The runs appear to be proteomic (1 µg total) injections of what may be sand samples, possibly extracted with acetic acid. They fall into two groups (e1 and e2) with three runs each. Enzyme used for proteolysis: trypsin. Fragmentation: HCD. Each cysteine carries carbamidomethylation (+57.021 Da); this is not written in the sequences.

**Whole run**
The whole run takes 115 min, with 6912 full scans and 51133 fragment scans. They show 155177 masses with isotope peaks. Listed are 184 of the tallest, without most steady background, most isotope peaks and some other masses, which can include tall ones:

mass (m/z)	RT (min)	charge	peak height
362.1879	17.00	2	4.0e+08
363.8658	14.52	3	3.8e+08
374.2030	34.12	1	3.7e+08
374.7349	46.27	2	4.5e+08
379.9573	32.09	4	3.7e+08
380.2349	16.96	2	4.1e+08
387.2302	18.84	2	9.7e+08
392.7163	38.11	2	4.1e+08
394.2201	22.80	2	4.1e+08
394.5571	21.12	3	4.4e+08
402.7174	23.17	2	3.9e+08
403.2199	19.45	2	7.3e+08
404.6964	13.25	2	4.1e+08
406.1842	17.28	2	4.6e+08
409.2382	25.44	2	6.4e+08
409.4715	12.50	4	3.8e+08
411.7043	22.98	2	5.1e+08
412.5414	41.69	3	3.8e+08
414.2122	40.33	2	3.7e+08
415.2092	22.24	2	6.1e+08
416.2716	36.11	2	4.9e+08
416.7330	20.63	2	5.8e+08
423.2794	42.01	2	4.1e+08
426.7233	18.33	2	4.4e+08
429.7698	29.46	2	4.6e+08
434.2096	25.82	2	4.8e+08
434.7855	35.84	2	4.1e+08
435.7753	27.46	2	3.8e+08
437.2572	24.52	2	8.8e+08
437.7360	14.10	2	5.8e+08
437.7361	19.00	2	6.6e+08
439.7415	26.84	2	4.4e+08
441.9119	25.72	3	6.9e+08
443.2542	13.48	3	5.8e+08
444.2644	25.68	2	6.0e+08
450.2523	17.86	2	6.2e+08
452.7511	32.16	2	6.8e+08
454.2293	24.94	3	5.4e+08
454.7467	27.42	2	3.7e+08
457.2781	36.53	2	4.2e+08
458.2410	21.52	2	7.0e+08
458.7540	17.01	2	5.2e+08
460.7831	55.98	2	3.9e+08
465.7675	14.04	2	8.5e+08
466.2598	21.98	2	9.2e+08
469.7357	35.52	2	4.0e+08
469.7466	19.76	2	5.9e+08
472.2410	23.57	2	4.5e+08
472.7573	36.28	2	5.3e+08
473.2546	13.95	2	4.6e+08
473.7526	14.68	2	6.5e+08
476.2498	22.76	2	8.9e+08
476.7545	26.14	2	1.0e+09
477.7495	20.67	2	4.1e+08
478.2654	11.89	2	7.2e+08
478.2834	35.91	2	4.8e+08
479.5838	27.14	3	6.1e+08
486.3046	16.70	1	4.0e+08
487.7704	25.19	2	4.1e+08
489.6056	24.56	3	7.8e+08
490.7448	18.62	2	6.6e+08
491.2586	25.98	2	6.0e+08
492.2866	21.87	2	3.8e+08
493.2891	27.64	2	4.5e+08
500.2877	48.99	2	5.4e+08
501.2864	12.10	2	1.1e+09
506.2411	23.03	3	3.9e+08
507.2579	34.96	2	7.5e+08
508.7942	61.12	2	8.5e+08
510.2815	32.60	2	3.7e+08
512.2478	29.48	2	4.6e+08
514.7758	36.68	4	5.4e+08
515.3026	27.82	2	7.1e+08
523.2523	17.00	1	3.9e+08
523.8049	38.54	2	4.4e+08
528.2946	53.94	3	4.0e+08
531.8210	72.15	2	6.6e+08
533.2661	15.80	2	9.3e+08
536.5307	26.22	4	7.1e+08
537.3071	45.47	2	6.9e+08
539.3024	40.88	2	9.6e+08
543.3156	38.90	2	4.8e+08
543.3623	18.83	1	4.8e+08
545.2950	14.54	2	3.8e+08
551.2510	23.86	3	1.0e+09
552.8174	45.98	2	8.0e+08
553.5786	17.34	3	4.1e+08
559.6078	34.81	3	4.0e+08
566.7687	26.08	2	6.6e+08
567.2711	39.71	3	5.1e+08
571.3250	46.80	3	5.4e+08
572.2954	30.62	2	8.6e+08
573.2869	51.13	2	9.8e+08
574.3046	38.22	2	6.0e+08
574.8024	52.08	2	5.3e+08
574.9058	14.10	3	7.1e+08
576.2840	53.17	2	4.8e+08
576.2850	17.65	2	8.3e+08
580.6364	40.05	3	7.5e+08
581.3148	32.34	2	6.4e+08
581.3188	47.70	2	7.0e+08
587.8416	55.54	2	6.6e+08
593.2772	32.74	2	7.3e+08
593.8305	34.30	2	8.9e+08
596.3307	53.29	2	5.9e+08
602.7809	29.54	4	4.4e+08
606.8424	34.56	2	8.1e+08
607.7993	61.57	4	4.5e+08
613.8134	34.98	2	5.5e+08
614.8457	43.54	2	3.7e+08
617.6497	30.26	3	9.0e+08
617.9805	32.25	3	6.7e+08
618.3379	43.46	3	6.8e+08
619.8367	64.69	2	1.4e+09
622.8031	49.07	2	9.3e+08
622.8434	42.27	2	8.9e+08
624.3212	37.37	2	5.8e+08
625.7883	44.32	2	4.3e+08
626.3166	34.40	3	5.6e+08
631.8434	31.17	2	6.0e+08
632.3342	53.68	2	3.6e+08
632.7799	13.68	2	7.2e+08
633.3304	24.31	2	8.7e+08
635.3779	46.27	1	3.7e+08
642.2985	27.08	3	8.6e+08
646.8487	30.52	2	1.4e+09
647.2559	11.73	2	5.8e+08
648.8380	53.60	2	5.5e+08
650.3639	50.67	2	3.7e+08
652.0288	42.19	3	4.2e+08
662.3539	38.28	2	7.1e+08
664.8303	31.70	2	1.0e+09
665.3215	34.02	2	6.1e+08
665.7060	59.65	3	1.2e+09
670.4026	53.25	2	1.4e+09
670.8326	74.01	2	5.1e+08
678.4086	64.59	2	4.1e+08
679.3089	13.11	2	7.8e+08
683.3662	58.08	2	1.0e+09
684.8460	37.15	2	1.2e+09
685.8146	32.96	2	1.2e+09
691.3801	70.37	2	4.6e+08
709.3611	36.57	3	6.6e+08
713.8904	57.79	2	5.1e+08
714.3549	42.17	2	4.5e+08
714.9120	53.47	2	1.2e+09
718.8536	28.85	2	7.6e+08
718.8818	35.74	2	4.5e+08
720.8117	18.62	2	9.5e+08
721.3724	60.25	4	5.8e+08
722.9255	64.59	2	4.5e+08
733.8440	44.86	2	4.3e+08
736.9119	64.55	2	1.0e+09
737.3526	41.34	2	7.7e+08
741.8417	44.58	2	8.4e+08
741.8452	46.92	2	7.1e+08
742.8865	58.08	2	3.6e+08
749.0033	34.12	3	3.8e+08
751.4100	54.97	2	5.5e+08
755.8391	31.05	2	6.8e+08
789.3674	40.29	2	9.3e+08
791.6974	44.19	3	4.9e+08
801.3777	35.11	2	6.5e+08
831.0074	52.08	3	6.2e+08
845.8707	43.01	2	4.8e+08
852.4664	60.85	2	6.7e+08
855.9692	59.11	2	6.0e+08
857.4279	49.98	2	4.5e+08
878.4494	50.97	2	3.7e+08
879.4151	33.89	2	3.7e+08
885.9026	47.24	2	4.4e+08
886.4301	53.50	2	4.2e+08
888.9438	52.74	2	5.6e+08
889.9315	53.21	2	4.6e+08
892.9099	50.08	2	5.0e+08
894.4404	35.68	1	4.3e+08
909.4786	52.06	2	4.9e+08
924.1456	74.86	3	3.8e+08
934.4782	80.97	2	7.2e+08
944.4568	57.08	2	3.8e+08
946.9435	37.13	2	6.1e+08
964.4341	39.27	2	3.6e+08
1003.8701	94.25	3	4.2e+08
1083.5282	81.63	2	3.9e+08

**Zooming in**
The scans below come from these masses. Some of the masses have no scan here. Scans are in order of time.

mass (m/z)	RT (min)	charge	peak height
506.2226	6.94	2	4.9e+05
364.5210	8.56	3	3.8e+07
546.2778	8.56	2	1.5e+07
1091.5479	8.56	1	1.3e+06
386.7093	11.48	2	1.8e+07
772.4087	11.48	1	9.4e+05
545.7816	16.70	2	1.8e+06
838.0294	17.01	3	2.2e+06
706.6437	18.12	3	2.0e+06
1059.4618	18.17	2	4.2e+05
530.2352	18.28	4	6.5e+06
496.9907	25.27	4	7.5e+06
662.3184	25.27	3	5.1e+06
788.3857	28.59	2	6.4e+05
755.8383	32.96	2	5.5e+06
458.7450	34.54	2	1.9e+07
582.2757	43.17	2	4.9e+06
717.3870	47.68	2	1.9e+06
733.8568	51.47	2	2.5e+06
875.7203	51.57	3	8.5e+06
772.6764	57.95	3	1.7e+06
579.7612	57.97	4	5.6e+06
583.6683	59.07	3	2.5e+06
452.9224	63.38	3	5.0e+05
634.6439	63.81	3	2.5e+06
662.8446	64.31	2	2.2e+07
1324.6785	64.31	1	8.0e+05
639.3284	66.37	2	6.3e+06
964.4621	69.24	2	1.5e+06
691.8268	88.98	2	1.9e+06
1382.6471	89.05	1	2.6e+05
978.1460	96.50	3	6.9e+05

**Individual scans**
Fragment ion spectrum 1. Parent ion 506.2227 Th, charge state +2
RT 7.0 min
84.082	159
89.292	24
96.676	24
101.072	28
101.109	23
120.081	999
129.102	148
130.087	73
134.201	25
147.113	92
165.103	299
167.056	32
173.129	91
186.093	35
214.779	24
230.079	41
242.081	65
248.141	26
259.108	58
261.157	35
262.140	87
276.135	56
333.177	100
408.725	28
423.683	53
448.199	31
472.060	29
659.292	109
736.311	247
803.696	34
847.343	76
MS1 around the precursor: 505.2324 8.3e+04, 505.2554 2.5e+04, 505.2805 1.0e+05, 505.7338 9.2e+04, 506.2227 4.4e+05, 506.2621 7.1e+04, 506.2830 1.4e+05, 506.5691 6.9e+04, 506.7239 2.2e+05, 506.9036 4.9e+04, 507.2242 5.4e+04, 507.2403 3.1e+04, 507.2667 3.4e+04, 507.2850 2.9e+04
Assigned peaks:
147.113 → y(1) +K
262.140 → y(2) +D
333.177 → y(3) +A
736.311 → y(7)
276.135 → b(2) +FQ
129.102 → y(1)-H2O
130.087 → y(1)-NH3
847.343 → y(8)-NH3
423.683 → y(8)-H2O++
259.108 → b(2)-NH3
248.141 → a(2)
230.079 → int(ND)
84.082 → immonium K-NH3
101.072 → immonium Q
101.109 → immonium K
120.081 → immonium F
ID: FQSSNDADK (99%)

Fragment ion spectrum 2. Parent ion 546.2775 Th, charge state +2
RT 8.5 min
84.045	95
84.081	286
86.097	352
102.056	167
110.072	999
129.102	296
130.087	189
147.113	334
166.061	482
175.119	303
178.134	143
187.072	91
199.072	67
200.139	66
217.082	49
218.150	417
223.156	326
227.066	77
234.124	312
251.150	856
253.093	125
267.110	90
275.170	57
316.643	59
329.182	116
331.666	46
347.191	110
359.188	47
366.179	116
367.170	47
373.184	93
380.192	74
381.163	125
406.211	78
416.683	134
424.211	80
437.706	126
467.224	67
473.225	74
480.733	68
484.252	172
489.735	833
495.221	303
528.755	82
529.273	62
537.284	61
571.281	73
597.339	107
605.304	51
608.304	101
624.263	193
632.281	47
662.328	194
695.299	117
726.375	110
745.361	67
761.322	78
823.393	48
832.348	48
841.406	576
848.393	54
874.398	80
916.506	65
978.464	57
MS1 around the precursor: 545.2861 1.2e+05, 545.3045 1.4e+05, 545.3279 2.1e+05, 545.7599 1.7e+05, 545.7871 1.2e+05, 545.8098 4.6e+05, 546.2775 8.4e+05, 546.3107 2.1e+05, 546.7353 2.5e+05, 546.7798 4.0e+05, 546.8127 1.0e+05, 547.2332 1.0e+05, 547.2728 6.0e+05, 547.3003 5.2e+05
Assigned peaks:
147.113 → y(1) +K
218.150 → y(2) +A
347.191 → y(3) +E
484.252 → y(4) +H
597.339 → y(5) +L
726.375 → y(6) +E
841.406 → y(7) +D
978.464 → y(8) +H
489.735 → y(8)++
251.150 → b(2) +LH
366.179 → b(3) +D
495.221 → b(4) +E
608.304 → b(5) +L
745.361 → b(6) +H
373.184 → b(6)++
874.398 → b(7) +E
437.706 → b(7)++
473.225 → b(8)++ +A
129.102 → y(1)-H2O
130.087 → y(1)-NH3
200.139 → y(2)-H2O
329.182 → y(3)-H2O
467.224 → y(4)-NH3
823.393 → y(7)-H2O
480.733 → y(8)-H2O++
223.156 → a(2)
253.093 → int(HD)
267.110 → int(HE)
380.192 → int(ELH)
84.045 → immonium E-H2O
84.081 → immonium K-NH3
86.097 → immonium L/I
102.056 → immonium E
110.072 → immonium H
ID: LHDELHEAK (99%)

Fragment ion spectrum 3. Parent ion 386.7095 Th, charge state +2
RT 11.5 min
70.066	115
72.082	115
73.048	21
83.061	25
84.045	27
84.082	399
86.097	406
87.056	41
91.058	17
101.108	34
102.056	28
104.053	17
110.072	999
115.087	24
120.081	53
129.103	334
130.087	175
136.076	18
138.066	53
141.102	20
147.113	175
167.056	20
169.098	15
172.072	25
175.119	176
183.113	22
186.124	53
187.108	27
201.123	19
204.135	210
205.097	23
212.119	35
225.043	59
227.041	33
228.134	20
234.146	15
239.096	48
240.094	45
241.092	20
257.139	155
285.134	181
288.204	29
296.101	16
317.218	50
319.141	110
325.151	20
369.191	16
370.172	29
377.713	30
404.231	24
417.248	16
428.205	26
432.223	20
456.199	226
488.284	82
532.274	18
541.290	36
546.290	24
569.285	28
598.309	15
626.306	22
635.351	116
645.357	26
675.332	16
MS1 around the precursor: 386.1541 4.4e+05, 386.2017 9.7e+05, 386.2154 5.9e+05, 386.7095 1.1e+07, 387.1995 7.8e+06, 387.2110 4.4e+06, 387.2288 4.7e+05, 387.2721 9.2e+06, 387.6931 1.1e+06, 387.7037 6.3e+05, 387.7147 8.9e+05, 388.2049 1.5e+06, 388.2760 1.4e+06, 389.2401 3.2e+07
Assigned peaks:
147.113 → y(1) +K
204.135 → y(2) +G
317.218 → y(3) +L
488.284 → y(5) +GN
635.351 → y(6) +F
285.134 → b(2) +HF
456.199 → b(4) +GN
569.285 → b(5) +L
626.306 → b(6) +G
129.103 → y(1)-H2O
130.087 → y(1)-NH3
186.124 → y(2)-H2O
187.108 → y(2)-NH3
257.139 → a(2)
428.205 → a(4)
541.290 → a(5)
598.309 → a(6)
172.072 → int(GN)
205.097 → int(FG)
228.134 → int(NL)
319.141 → int(FGN)
432.223 → int(FGNL)
84.082 → immonium K-NH3
86.097 → immonium L/I
87.056 → immonium N
101.108 → immonium K
110.072 → immonium H
120.081 → immonium F
ID: HFGNLGK (99%)

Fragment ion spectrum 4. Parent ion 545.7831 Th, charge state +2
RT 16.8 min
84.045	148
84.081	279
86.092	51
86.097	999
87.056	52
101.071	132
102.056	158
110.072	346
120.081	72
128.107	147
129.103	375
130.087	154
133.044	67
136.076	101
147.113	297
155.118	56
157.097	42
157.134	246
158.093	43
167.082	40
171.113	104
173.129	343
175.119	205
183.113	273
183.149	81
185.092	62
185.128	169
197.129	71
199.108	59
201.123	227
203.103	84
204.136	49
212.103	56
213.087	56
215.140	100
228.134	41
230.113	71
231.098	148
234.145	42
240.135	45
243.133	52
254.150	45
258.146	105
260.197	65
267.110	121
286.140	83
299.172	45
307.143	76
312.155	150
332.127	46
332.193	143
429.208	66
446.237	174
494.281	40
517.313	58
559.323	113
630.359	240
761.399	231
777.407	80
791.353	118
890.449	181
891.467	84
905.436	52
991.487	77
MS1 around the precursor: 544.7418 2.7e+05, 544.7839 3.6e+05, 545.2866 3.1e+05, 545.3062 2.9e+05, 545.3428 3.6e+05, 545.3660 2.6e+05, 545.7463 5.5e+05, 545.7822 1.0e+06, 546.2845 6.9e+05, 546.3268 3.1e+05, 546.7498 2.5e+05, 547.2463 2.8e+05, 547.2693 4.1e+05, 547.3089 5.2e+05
Assigned peaks:
147.113 → y(1) +K
332.193 → y(3) +GQ
446.237 → y(4) +N
559.323 → y(5) +I
630.359 → y(6) +A
761.399 → y(7) +M
890.449 → y(8) +E
991.487 → y(9) +T
201.123 → b(2) +VT
129.103 → y(1)-H2O
130.087 → y(1)-NH3
258.146 → y(2)-NH3
429.208 → y(4)-NH3
183.113 → b(2)-H2O
312.155 → b(3)-H2O
173.129 → a(2)
157.134 → int(AI-CO)
185.128 → int(AI)
203.103 → int(TE-CO)
213.087 → int(TE-H2O)
228.134 → int(IN)
231.098 → int(TE)
299.172 → int(AIN)
332.127 → int(EMA)
84.045 → immonium E-H2O
84.081 → immonium K-NH3
86.097 → immonium L/I
87.056 → immonium N
101.071 → immonium Q
102.056 → immonium E
ID: VTEMAINGQK (99%)

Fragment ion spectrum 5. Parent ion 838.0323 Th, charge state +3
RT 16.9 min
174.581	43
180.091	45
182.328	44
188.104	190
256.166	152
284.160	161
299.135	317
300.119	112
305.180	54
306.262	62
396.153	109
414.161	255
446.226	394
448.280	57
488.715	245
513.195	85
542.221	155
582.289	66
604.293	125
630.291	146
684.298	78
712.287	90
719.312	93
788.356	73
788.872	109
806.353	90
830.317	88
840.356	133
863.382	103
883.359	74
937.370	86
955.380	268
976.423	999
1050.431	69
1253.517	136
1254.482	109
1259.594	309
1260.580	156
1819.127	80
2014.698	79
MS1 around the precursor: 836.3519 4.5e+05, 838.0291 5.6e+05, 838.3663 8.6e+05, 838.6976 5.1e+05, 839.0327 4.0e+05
Assigned peaks:
446.226 → y(4)
604.293 → y(6) +GT
719.312 → y(7) +D
806.353 → y(8) +S
863.382 → y(9) +G
976.423 → y(10) +P[Oxidation]
488.715 → y(10)++
1259.594 → y(13) +P[Oxidation]GL
630.291 → y(13)++
414.161 → b(5)
712.287 → b(8) +P[Oxidation]GQ
955.380 → b(11) +DGA
1253.517 → b(14) +P[Oxidation]GQ
788.356 → y(8)-H2O
396.153 → b(5)-H2O
937.370 → b(11)-H2O
684.298 → a(8)
284.160 → int(P[Oxidation]GL)
299.135 → int(P[Oxidation]GQ)
300.119 → int(P[Oxidation]GE)
542.221 → int(P[Oxidation]GQDGA)
582.289 → int(P[Oxidation]GQP[Oxidation]GL)
ID: GGP[Oxidation]GEP[Oxidation]GQDGAP[Oxidation]GQP[Oxidation]GLP[Oxidation]GSDGTP[Oxidation]GEK (35%)

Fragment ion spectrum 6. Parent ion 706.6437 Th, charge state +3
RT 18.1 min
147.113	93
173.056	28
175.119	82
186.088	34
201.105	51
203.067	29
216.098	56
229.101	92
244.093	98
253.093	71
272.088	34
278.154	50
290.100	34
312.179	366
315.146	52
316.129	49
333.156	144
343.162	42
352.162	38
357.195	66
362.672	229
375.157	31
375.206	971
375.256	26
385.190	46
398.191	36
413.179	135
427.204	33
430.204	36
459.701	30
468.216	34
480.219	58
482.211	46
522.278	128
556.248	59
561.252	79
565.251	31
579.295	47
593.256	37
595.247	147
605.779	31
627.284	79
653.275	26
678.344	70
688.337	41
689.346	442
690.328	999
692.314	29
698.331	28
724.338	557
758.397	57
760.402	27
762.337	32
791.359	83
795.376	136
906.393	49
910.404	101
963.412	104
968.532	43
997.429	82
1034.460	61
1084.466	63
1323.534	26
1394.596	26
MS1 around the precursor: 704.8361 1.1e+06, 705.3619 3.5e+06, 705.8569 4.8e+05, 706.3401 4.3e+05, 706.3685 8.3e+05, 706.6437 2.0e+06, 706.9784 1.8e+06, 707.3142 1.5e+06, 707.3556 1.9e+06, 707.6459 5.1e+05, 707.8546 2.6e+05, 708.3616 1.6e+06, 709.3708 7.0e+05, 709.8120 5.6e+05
Assigned peaks:
175.119 → y(1) +R
312.179 → y(2) +H
427.204 → y(3) +D
556.248 → y(4) +E
627.284 → y(5) +A
724.338 → y(6) +P
362.672 → y(6)++
795.376 → y(7) +A
398.191 → y(7)++
910.404 → y(8) +D
997.429 → y(9) +S
1084.466 → y(10) +S
762.337 → y(15)++
244.093 → b(2) +NE
343.162 → b(3) +V
480.219 → b(4) +H
595.247 → b(5) +D
791.359 → b(7) +PV
906.393 → b(8) +D
963.412 → b(9) +G
482.211 → b(9)++
1034.460 → b(10) +A
561.252 → b(11)++ +S
1323.534 → b(13) +SD
1394.596 → b(14) +A
653.275 → b(13)-H2O++
216.098 → a(2)
272.088 → int(SSD-H2O)
290.100 → int(SSD)
352.162 → int(VHD)
ID: NEVHDPVDGASSDAPAEDHR (99%)

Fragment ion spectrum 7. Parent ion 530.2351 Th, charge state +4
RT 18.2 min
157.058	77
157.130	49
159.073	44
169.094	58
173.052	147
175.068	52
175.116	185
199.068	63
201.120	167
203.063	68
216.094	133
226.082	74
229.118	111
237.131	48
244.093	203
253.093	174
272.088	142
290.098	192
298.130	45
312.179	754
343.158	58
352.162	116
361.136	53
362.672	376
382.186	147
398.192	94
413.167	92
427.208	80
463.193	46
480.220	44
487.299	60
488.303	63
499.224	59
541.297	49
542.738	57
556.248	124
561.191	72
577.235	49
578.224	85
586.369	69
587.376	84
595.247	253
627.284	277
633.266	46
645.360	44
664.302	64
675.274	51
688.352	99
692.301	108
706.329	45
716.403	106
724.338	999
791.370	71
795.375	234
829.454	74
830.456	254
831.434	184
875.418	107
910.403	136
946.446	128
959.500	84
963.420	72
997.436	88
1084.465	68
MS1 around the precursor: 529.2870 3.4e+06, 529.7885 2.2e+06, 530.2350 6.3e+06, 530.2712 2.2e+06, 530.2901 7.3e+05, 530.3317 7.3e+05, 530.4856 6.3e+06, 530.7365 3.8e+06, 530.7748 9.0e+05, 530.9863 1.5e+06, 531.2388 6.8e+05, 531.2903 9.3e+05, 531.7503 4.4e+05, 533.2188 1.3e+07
The same neutral mass as scan 6, in a different charge state and at about the same time. Recurring here: that scan's y(5), y(6), y(6)++, y(7), y(7)++, y(8), y(9) and y(10).
Assigned peaks:
312.179 → y(2) +HR
427.208 → y(3) +D
556.248 → y(4) +E
627.284 → y(5) +A
724.338 → y(6) +P
362.672 → y(6)++
795.375 → y(7) +A
398.192 → y(7)++
910.403 → y(8) +D
997.436 → y(9) +S
499.224 → y(9)++
1084.465 → y(10) +S
542.738 → y(10)++
244.093 → b(2) +NE
343.158 → b(3) +V
480.220 → b(4) +H
595.247 → b(5) +D
298.130 → b(5)++
692.301 → b(6) +P
791.370 → b(7) +V
963.420 → b(9) +DG
706.329 → y(6)-H2O
226.082 → b(2)-H2O
463.193 → b(4)-NH3
577.235 → b(5)-H2O
578.224 → b(5)-NH3
675.274 → b(6)-NH3
664.302 → a(6)
229.118 → int(EV)
253.093 → int(HD)
272.088 → int(SSD-H2O)
290.098 → int(SSD)
352.162 → int(VHD)
361.136 → int(ASSD)
413.167 → int(PAED)
ID: NEVHDPVDGASSDAPAEDHR (99%)

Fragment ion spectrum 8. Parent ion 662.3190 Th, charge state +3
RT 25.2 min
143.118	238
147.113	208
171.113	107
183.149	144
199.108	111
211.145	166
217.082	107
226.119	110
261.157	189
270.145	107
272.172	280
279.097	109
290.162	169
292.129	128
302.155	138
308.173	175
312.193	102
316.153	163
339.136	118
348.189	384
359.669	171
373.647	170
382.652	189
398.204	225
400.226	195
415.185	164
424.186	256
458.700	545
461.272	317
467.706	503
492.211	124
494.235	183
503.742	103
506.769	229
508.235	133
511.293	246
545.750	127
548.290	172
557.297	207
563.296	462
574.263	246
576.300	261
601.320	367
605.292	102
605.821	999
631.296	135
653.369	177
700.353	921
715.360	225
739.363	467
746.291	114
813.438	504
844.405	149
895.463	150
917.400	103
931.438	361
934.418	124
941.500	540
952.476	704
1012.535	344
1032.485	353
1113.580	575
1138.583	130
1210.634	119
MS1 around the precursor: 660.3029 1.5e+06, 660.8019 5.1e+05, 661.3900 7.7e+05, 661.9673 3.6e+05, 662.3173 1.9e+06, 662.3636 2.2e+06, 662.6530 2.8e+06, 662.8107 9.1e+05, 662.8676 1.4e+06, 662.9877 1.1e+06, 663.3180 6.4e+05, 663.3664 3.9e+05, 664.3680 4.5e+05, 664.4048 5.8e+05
Assigned peaks:
147.113 → y(1) +K
261.157 → y(2) +N
348.189 → y(3) +S
461.272 → y(4) +I
576.300 → y(5) +D
739.363 → y(6) +Y
895.463 → y(8) +GV
952.476 → y(9) +G
1138.583 → y(11) +SV
171.113 → b(2) +GI
308.173 → b(3) +H
494.235 → b(5) +GE
631.296 → b(6) +H
316.153 → b(6)++
359.669 → b(7)++ +S
424.186 → b(8)++ +E
467.706 → b(9)++ +S
545.750 → b(11)++ +VG
574.263 → b(12)++ +G
290.162 → b(3)-H2O
415.185 → b(8)-H2O++
458.700 → b(9)-H2O++
508.235 → b(10)-H2O++
143.118 → a(2)
ID: GIHGEHSESVGGVYDISNK (99%)
Another precursor seems to contribute: LPTAQIHYQPR [z=2] - b(2) 211.145, y(2) 272.172, b(3) 312.193, b(5) 511.293, y(4) 563.296, y(5) 700.353, y(6) 813.438, y(7) 941.500, y(8) 1012.535, y(9) 1113.580, y(10) 1210.634

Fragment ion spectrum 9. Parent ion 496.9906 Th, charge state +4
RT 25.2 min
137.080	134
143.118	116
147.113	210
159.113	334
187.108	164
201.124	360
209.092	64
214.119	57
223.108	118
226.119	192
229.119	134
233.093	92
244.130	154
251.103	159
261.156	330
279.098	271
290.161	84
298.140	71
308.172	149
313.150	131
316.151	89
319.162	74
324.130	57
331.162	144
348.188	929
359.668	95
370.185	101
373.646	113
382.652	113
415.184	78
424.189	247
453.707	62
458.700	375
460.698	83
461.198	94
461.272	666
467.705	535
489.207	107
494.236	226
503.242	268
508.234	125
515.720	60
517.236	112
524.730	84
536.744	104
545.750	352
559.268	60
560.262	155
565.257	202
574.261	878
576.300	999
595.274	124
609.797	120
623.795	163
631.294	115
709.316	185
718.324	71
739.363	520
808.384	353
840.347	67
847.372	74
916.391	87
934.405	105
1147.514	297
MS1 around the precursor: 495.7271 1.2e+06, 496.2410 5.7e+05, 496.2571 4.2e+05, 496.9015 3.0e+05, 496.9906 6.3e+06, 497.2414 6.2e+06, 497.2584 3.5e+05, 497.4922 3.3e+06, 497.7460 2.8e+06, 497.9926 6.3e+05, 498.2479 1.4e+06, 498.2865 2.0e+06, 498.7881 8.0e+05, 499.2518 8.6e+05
Same neutral mass as scan 8, at another charge and at about the same time. The peaks in common include that scan's b(11)++, b(12)++, y(1), y(2), y(3), y(4), y(5) and y(6).
Assigned peaks:
147.113 → y(1) +K
261.156 → y(2) +N
348.188 → y(3) +S
461.272 → y(4) +I
576.300 → y(5) +D
739.363 → y(6) +Y
370.185 → y(6)++
308.172 → b(3) +GIH
494.236 → b(5) +GE
631.294 → b(6) +H
316.151 → b(6)++
718.324 → b(7) +S
359.668 → b(7)++
847.372 → b(8) +E
424.189 → b(8)++
934.405 → b(9) +S
467.705 → b(9)++
517.236 → b(10)++ +V
545.750 → b(11)++ +G
1147.514 → b(12) +G
574.261 → b(12)++
623.795 → b(13)++ +V
244.130 → y(2)-NH3
331.162 → y(3)-NH3
559.268 → y(5)-NH3
290.161 → b(3)-H2O
415.184 → b(8)-H2O++
916.391 → b(9)-H2O
458.700 → b(9)-H2O++
508.234 → b(10)-H2O++
536.744 → b(11)-H2O++
565.257 → b(12)-H2O++
143.118 → a(2)
159.113 → int(SV-CO)
187.108 → int(SV)
201.124 → int(IS)
214.119 → int(VGG)
229.119 → int(DI)
251.103 → int(YD-CO)
279.098 → int(YD)
324.130 → int(HGE)
ID: GIHGEHSESVGGVYDISNK (99%)

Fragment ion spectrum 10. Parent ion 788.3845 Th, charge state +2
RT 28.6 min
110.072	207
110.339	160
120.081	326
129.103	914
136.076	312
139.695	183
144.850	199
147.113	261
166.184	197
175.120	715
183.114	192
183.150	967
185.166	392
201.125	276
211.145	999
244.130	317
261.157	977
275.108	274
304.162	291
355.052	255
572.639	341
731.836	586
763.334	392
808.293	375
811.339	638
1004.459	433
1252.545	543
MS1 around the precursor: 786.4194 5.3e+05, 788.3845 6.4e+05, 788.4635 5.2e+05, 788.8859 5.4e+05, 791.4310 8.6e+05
Assigned peaks:
147.113 → y(1) +K
261.157 → y(2) +N
811.339 → y(6)
1252.545 → y(10)
731.836 → y(12)++ +PI
211.145 → b(2) +IP
129.103 → y(1)-H2O
244.130 → y(2)-NH3
183.150 → a(2)
120.081 → immonium F
ID: IPINQQACQFDNK (95%)

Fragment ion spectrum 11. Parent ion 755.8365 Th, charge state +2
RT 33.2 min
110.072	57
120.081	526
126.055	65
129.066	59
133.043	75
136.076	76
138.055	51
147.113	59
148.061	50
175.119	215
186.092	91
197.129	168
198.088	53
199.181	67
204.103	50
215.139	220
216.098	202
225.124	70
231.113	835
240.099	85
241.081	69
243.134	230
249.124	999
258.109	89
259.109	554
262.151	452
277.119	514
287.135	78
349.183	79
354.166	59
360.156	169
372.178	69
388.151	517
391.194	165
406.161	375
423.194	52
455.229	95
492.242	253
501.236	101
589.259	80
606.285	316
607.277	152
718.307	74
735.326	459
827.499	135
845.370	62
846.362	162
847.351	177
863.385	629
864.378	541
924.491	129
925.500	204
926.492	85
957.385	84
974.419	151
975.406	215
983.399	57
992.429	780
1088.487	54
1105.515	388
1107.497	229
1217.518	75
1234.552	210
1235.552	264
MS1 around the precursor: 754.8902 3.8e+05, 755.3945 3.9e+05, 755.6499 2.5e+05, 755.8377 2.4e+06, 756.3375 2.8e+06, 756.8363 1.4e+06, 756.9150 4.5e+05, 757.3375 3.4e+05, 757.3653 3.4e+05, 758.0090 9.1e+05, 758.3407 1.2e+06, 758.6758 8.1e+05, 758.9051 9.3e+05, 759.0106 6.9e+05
Assigned peaks:
175.119 → y(1) +R
262.151 → y(2) +S
391.194 → y(3) +E
492.242 → y(4) +T
606.285 → y(5) +N
735.326 → y(6) +E
863.385 → y(7) +Q
992.429 → y(8) +E
1105.515 → y(9) +L
1234.552 → y(10) +E
277.119 → b(2) +EF
406.161 → b(3) +E
589.259 → y(5)-NH3
718.307 → y(6)-NH3
845.370 → y(7)-H2O
846.362 → y(7)-NH3
423.194 → y(7)-H2O++
974.419 → y(8)-H2O
975.406 → y(8)-NH3
1088.487 → y(9)-NH3
1217.518 → y(10)-NH3
259.109 → b(2)-H2O
388.151 → b(3)-H2O
501.236 → b(4)-H2O
249.124 → a(2)
198.088 → int(NT-H2O)
215.139 → int(EL-CO)
216.098 → int(NT)
225.124 → int(EL-H2O)
240.099 → int(EQ-H2O)
243.134 → int(EL)
258.109 → int(EQ)
354.166 → int(ELE-H2O)
372.178 → int(ELE)
120.081 → immonium F
1235.552 → y(10) M+1
ID: EFELEQENTESR (99%)

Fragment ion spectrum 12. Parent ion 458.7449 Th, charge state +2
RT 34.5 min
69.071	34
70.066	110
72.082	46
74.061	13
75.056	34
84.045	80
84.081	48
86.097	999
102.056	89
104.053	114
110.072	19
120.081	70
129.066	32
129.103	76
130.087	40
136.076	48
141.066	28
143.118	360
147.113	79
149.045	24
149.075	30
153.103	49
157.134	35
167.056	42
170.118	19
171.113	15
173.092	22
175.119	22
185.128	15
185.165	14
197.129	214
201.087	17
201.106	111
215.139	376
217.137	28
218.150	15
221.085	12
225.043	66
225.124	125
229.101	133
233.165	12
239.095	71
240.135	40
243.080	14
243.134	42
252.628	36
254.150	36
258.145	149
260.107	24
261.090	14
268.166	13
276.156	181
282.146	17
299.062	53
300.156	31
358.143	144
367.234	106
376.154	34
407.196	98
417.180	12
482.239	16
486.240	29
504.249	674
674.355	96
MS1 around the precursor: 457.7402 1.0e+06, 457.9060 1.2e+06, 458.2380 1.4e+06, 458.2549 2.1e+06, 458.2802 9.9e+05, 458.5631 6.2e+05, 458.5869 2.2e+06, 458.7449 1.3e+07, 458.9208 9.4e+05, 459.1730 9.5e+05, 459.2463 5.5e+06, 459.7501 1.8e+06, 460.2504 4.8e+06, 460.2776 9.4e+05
Assigned peaks:
147.113 → y(1) +K
276.156 → y(2) +E
407.196 → y(3) +M
504.249 → y(4) +P
252.628 → y(4)++
674.355 → y(6) +GI
243.134 → b(2) +EL
300.156 → b(3) +G
129.103 → y(1)-H2O
130.087 → y(1)-NH3
258.145 → y(2)-H2O
486.240 → y(4)-H2O
225.124 → b(2)-H2O
282.146 → b(3)-H2O
102.056 → a(1)
215.139 → a(2)
143.118 → int(LG-CO)
171.113 → int(LG)
201.106 → int(PM-CO)
229.101 → int(PM)
243.080 → int(ME-H2O)
261.090 → int(ME)
268.166 → int(GIP)
358.143 → int(PME)
70.066 → immonium P
84.045 → immonium E-H2O
84.081 → immonium K-NH3
86.097 → immonium L/I
104.053 → immonium M
ID: ELGIPMEK (99%)

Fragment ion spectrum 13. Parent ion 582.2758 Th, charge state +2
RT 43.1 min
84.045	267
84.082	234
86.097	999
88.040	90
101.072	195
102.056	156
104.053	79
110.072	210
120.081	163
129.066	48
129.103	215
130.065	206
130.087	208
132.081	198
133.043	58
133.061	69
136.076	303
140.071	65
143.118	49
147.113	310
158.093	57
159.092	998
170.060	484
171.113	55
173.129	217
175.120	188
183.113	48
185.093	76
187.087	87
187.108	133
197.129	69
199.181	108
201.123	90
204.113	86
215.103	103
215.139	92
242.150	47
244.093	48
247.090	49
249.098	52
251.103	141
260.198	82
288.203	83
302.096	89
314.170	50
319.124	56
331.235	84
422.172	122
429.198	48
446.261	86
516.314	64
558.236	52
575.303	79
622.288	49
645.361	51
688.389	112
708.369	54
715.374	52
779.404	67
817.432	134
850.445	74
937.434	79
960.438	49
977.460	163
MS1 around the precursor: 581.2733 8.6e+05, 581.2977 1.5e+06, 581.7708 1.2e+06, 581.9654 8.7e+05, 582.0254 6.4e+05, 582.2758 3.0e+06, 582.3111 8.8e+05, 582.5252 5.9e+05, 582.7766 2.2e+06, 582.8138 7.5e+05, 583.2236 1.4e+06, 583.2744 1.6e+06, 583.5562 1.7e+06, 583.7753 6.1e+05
Assigned peaks:
147.113 → y(1) +K
260.198 → y(2) +I
331.235 → y(3) +A
446.261 → y(4) +D
575.303 → y(5) +E
688.389 → y(6) +L
817.432 → y(7) +E
977.460 → y(8) +C
129.103 → y(1)-H2O
130.087 → y(1)-NH3
960.438 → y(8)-NH3
319.124 → a(2)
429.198 → int(LEDA)
84.045 → immonium E-H2O
84.082 → immonium K-NH3
86.097 → immonium L/I
88.040 → immonium D
102.056 → immonium E
133.043 → immonium C(cam)
159.092 → immonium W
ID: WCELEDAIK (99%)

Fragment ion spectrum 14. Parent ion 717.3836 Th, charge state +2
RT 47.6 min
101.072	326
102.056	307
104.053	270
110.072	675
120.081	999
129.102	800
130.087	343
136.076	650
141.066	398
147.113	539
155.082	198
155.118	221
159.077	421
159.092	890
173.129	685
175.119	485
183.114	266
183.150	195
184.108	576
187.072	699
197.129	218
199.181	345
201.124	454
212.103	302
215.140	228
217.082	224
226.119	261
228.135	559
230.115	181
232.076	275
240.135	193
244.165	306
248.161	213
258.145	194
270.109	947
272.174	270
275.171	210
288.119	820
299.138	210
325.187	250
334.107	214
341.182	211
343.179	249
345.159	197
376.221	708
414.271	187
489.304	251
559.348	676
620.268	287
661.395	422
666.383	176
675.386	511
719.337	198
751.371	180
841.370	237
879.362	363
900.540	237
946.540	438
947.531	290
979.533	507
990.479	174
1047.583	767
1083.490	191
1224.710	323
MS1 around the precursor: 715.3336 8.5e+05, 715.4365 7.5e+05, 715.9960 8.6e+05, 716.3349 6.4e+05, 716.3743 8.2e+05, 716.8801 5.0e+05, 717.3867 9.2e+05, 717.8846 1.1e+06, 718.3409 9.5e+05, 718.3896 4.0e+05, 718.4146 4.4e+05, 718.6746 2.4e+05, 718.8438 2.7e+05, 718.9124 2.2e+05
Assigned peaks:
147.113 → y(1) +K
275.171 → y(2) +Q
376.221 → y(3) +T
489.304 → y(4) +I
675.386 → y(5) +W
946.540 → y(8) +GTI
1047.583 → y(9) +T
187.072 → b(2) +GE
288.119 → b(3) +T
129.102 → y(1)-H2O
130.087 → y(1)-NH3
258.145 → y(2)-NH3
270.109 → b(3)-H2O
159.077 → a(2)
101.072 → immonium Q
102.056 → immonium E
159.092 → immonium W
ID: GETVTGTIWITQK (90%)

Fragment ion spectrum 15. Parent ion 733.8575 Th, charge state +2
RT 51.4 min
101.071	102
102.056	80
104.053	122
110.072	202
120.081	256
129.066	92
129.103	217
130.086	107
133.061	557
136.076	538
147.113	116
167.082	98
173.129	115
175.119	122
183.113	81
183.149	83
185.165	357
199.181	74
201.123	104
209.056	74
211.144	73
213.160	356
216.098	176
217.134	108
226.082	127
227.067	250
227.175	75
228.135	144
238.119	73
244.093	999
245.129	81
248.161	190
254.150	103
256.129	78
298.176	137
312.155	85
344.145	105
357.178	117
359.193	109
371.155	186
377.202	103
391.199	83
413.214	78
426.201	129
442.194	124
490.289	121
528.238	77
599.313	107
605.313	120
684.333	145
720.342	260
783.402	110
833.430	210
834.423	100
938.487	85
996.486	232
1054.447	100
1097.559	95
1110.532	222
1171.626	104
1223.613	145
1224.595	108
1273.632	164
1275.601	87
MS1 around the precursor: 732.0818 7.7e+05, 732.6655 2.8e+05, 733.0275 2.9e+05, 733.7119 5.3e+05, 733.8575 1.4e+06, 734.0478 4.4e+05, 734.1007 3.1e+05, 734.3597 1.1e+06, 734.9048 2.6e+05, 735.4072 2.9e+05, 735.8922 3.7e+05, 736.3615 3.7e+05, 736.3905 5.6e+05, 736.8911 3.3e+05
Assigned peaks:
147.113 → y(1) +K
248.161 → y(2) +T
377.202 → y(3) +E
490.289 → y(4) +L
605.313 → y(5) +D
720.342 → y(6) +D
833.430 → y(7) +I
996.486 → y(8) +Y
1110.532 → y(9) +N
1223.613 → y(10) +L
244.093 → b(2) +DQ
357.178 → b(3) +L
129.103 → y(1)-H2O
130.086 → y(1)-NH3
359.193 → y(3)-H2O
226.082 → b(2)-H2O
227.067 → b(2)-NH3
216.098 → a(2)
228.135 → int(LN)
344.145 → int(IDD)
391.199 → int(LNY)
101.071 → immonium Q
102.056 → immonium E
136.076 → immonium Y
ID: DQLNYIDDLETK (99%)

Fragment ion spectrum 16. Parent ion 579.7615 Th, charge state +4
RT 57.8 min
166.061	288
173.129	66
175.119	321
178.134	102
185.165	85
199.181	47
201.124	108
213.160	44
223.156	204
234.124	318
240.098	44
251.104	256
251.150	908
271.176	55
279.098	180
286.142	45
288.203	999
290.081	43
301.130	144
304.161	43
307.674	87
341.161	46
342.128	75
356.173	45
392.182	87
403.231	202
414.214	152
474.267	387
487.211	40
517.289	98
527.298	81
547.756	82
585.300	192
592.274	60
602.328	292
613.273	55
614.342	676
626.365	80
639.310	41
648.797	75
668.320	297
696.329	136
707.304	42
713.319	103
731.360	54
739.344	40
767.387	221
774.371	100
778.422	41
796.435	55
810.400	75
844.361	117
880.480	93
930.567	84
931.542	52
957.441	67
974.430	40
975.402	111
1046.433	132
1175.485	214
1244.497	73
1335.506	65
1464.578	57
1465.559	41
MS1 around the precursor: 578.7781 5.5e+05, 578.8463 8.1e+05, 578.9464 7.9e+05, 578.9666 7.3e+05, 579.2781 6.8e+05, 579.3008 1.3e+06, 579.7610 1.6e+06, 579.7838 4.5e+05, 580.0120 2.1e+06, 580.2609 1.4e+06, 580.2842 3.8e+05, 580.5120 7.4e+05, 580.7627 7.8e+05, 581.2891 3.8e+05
Assigned peaks:
175.119 → y(1) +R
288.203 → y(2) +L
403.231 → y(3) +D
474.267 → y(4) +A
602.328 → y(5) +Q
251.150 → b(2) +LH
592.274 → b(5) +PED
739.344 → b(6) +F
957.441 → b(8) +AF
547.756 → b(9)++ +H
613.273 → b(10)++ +M
648.797 → b(11)++ +A
713.319 → b(12)++ +E
271.176 → y(2)-NH3
585.300 → y(5)-NH3
223.156 → a(2)
290.081 → int(EC)
342.128 → int(PED)
356.173 → int(AFH)
487.211 → int(AFHM)
707.304 → int(PEDFAF)
ID: LHPEDFAFHMAECEQADLR (99%)
Another precursor seems to contribute: YHILVTSFCPGWVR [z=3] - b(2) 301.130, b(3) 414.214, y(4) 517.289, b(4) 527.298, y(5) 614.342, b(5) 626.365, y(6) 774.371

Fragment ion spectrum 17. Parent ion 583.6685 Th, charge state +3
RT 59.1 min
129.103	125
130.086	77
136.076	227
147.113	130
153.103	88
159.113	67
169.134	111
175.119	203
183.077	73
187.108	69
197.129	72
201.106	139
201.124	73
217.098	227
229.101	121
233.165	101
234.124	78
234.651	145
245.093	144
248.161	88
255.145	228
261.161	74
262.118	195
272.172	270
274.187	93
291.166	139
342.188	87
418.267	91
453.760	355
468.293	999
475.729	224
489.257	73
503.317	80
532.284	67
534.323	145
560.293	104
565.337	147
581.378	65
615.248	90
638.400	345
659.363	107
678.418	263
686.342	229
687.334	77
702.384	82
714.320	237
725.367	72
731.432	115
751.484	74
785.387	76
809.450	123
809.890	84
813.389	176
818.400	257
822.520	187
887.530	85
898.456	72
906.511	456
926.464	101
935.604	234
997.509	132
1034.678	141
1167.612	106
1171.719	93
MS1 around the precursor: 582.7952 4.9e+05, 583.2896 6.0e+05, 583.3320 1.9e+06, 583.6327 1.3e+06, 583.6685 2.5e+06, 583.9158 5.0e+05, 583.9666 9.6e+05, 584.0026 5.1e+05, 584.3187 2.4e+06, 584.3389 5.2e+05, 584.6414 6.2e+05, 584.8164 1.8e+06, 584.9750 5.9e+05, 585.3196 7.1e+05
Assigned peaks:
175.119 → y(1) +R
272.172 → y(2) +P
468.293 → y(4) +PV
234.651 → y(4)++
581.378 → y(5) +L
638.400 → y(6) +G
751.484 → y(7) +L
822.520 → y(8) +A
935.604 → y(9) +I
1034.678 → y(10) +V
187.108 → b(2) +VS
714.320 → b(6)
813.389 → b(7) +V
997.509 → b(9) +IA
1167.612 → b(11) +LG
255.145 → y(2)-NH3
159.113 → a(2)
ID: VSENFHVIALGLPVPR isolated at M+1 (99%)

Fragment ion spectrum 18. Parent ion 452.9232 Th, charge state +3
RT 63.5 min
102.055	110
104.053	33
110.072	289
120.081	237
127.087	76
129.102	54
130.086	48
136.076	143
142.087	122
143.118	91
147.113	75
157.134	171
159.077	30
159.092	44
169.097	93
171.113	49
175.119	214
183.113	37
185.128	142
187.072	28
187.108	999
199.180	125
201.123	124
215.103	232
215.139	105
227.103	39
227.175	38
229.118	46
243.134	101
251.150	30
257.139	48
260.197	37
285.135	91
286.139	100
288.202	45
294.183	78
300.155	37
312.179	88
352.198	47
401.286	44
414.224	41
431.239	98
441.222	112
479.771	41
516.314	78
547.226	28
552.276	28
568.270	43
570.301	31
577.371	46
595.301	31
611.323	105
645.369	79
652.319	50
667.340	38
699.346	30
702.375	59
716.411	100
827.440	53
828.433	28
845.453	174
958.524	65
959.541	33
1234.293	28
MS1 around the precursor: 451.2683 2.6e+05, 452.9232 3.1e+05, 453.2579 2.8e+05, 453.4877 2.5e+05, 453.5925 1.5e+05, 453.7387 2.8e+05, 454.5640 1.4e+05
Assigned peaks:
147.113 → y(1) +K
294.183 → y(2) +F
431.239 → y(3) +H
645.369 → y(5) +TL
716.411 → y(6) +A
845.453 → y(7) +E
958.524 → y(8) +I
479.771 → y(8)++
215.103 → b(2) +DV
286.139 → b(3) +A
129.102 → y(1)-H2O
130.086 → y(1)-NH3
827.440 → y(7)-H2O
828.433 → y(7)-NH3
414.224 → y(7)-H2O++
187.108 → a(2)
143.118 → int(VA-CO)
157.134 → int(AL-CO)
171.113 → int(VA)
185.128 → int(AL)
199.180 → int(LI-CO)
215.139 → int(TL)
227.175 → int(LI)
243.134 → int(IE)
251.150 → int(LH)
257.139 → int(HF-CO)
285.135 → int(HF)
352.198 → int(TLH)
102.055 → immonium E
110.072 → immonium H
120.081 → immonium F
ID: DVALIEATLHFK (99%)

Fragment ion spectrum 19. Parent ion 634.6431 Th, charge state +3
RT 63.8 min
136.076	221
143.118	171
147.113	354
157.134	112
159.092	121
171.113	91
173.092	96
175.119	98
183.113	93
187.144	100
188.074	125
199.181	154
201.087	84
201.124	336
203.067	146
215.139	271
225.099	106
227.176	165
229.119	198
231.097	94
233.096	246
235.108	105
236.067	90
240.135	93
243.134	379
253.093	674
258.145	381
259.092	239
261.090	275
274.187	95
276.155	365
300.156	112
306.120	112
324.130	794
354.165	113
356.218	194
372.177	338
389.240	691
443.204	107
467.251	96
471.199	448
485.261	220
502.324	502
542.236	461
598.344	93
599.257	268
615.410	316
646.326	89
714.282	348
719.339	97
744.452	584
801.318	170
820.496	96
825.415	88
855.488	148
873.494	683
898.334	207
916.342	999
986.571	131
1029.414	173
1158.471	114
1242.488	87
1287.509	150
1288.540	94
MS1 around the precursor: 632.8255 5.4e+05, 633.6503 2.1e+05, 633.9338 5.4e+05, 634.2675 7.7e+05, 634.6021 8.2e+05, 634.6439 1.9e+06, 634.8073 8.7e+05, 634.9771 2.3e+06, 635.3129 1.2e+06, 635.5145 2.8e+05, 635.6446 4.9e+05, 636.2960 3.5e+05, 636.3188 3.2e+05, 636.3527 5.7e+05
Assigned peaks:
147.113 → y(1) +K
276.155 → y(2) +E
389.240 → y(3) +L
502.324 → y(4) +I
615.410 → y(5) +I
744.452 → y(6) +E
873.494 → y(7) +E
986.571 → y(8) +L
825.415 → y(15)++
253.093 → b(2) +DH
324.130 → b(3) +A
471.199 → b(4) +F
542.236 → b(5) +A
599.257 → b(6) +G
714.282 → b(7) +D
801.318 → b(8) +S
916.342 → b(9) +D
1158.471 → b(11) +LE
1287.509 → b(12) +E
258.145 → y(2)-H2O
855.488 → y(7)-H2O
306.120 → b(3)-H2O
898.334 → b(9)-H2O
225.099 → a(2)
443.204 → a(4)
199.181 → int(II-CO)
201.124 → int(DL-CO)
203.067 → int(DS)
215.139 → int(LE-CO)
227.176 → int(II)
229.119 → int(DL)
231.097 → int(EE-CO)
243.134 → int(LE)
259.092 → int(EE)
354.165 → int(LEE-H2O)
356.218 → int(EII)
372.177 → int(LEE)
485.261 → int(LEEI)
ID: DHAFAGDSDLEEIILEK (99%)

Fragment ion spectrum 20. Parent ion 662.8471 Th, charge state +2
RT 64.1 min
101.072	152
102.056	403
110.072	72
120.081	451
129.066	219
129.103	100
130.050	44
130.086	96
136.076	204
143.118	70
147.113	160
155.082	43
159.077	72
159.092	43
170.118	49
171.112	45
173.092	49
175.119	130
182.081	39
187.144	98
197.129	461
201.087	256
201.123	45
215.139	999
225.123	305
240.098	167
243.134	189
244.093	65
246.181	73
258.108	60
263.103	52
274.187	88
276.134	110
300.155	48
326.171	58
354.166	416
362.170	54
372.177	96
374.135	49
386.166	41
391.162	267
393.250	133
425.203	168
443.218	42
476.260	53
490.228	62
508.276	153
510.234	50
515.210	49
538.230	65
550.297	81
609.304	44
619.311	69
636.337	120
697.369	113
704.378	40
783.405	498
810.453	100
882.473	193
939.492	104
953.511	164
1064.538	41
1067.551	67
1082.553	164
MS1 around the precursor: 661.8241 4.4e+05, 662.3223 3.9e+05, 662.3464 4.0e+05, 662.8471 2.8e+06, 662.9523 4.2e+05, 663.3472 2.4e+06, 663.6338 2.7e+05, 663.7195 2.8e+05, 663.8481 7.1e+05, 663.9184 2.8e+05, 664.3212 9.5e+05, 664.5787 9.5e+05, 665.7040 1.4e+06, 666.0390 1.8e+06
Assigned peaks:
147.113 → y(1) +K
246.181 → y(2) +V
393.250 → y(3) +F
508.276 → y(4) +D
636.337 → y(5) +Q
783.405 → y(6) +F
882.473 → y(7) +V
953.511 → y(8) +A
1082.553 → y(9) +E
243.134 → b(2) +EI
372.177 → b(3) +E
443.218 → b(4) +A
129.103 → y(1)-H2O
130.086 → y(1)-NH3
619.311 → y(5)-NH3
1064.538 → y(9)-H2O
225.123 → b(2)-H2O
354.166 → b(3)-H2O
425.203 → b(4)-H2O
102.056 → a(1)
215.139 → a(2)
143.118 → int(AV-CO)
171.112 → int(AV)
173.092 → int(EA-CO)
201.087 → int(EA)
244.093 → int(QD)
263.103 → int(DF)
276.134 → int(FQ)
300.155 → int(EAV)
362.170 → int(DFV)
391.162 → int(FQD)
490.228 → int(VFQD)
538.230 → int(FQDF)
101.072 → immonium Q
120.081 → immonium F
ID: EIEAVFQDFVK (99%)

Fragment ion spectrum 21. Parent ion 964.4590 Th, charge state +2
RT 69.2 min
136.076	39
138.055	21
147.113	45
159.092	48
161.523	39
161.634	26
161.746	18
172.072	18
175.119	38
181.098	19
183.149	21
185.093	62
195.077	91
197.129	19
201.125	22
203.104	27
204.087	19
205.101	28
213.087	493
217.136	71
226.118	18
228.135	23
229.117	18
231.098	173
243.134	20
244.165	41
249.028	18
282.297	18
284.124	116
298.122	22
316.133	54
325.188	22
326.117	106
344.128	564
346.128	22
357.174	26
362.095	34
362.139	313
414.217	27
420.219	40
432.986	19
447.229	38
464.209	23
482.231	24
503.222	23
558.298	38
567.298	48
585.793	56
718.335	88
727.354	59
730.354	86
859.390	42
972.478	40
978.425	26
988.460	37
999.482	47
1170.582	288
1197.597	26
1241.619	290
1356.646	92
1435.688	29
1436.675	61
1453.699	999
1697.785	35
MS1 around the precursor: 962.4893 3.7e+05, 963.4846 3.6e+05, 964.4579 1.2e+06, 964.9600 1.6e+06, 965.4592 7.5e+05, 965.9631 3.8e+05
Assigned peaks:
175.119 → y(1) +R
420.219 → y(4) +TSG
730.354 → y(6) +YF
859.390 → y(7) +E
972.478 → y(8) +L
1170.582 → y(10) +PT
585.793 → y(10)++
1241.619 → y(11) +A
1356.646 → y(12) +D
1453.699 → y(13) +P
727.354 → y(13)++
231.098 → b(2) +ET
362.139 → b(3) +M
1435.688 → y(13)-H2O
1436.675 → y(13)-NH3
213.087 → b(2)-H2O
344.128 → b(3)-H2O
203.104 → a(2)
243.134 → int(LE)
284.124 → int(PDA)
136.076 → immonium Y
ID: ETMIPDAPTLEYFTSGR (99%)

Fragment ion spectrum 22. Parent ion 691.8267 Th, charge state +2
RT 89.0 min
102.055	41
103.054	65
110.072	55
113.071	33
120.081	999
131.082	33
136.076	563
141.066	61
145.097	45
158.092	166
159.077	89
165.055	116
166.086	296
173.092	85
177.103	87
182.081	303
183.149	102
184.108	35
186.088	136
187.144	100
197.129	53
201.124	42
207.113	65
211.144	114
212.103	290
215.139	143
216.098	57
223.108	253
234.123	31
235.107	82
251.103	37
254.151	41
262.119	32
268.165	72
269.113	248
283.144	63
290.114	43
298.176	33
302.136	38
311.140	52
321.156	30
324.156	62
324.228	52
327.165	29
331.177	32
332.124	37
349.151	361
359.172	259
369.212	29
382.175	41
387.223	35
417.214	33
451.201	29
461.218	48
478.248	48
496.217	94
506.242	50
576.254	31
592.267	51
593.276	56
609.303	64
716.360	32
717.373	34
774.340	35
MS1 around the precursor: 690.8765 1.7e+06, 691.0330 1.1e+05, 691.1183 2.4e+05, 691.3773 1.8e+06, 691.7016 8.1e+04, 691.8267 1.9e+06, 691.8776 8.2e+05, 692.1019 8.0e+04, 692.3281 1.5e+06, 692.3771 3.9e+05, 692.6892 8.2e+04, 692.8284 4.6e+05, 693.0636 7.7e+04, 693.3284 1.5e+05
Assigned peaks:
182.081 → y(1) +Y
269.113 → y(2) +S
774.340 → y(6)
186.088 → b(2) +NA
349.151 → b(3) +Y
496.217 → b(4) +F
609.303 → b(5) +L
251.103 → y(2)-H2O
332.124 → b(3)-NH3
158.092 → a(2)
321.156 → a(3)
183.149 → int(LP-CO)
184.108 → int(PN-CO)
207.113 → int(AY-CO)
211.144 → int(LP)
212.103 → int(PN)
234.123 → int(NF-CO)
235.107 → int(AY)
262.119 → int(NF)
283.144 → int(YF-CO)
311.140 → int(YF)
359.172 → int(PNF)
382.175 → int(AYF)
506.242 → int(PNFF)
593.276 → int(PNFFS)
120.081 → immonium F
136.076 → immonium Y
ID: NAYFLPNFFSY (99%)

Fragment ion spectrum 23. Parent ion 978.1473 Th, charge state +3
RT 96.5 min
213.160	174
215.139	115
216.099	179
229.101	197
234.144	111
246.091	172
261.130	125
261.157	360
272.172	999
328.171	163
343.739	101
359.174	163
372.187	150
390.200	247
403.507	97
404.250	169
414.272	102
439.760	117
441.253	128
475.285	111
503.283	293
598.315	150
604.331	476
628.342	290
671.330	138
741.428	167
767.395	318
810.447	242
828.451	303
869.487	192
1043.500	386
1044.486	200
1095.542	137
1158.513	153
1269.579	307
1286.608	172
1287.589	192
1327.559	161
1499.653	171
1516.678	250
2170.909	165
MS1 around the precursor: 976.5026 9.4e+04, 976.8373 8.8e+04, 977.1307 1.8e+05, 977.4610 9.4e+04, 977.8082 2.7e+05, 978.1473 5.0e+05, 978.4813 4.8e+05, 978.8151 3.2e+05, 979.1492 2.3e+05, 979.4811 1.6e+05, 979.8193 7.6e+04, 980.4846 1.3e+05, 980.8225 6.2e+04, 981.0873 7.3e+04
Assigned peaks: no ion series assigned
ID: none found

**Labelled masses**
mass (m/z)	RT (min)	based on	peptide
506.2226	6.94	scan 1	FQSSNDADK
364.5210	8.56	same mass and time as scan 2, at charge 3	LHDELHEAK
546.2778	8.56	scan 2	LHDELHEAK
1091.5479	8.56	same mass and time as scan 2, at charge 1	LHDELHEAK
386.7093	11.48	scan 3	HFGNLGK
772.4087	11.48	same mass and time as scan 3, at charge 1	HFGNLGK
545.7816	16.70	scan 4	VTEMAINGQK
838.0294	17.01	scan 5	GGP[Oxidation]GEP[Oxidation]GQDGAP[Oxidation]GQP[Oxidation]GLP[Oxidation]GSDGTP[Oxidation]GEK (only a guess)
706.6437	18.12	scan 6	NEVHDPVDGASSDAPAEDHR
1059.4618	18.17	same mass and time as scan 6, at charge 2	NEVHDPVDGASSDAPAEDHR
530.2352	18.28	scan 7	NEVHDPVDGASSDAPAEDHR
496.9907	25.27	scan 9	GIHGEHSESVGGVYDISNK
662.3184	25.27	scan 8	GIHGEHSESVGGVYDISNK
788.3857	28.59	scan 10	IPINQQACQFDNK
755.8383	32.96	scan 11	EFELEQENTESR
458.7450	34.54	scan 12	ELGIPMEK
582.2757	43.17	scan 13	WCELEDAIK
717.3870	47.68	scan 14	GETVTGTIWITQK
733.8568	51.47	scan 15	DQLNYIDDLETK
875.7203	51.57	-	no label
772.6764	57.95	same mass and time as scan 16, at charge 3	LHPEDFAFHMAECEQADLR
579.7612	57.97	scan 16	LHPEDFAFHMAECEQADLR
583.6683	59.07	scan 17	VSENFHVIALGLPVPR isolated at M+1
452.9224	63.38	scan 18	DVALIEATLHFK
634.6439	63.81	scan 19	DHAFAGDSDLEEIILEK
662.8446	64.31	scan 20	EIEAVFQDFVK
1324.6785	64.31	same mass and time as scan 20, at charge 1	EIEAVFQDFVK
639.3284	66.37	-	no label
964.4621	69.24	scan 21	ETMIPDAPTLEYFTSGR
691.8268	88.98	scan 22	NAYFLPNFFSY
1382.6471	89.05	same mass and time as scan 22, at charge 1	NAYFLPNFFSY
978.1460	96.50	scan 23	no label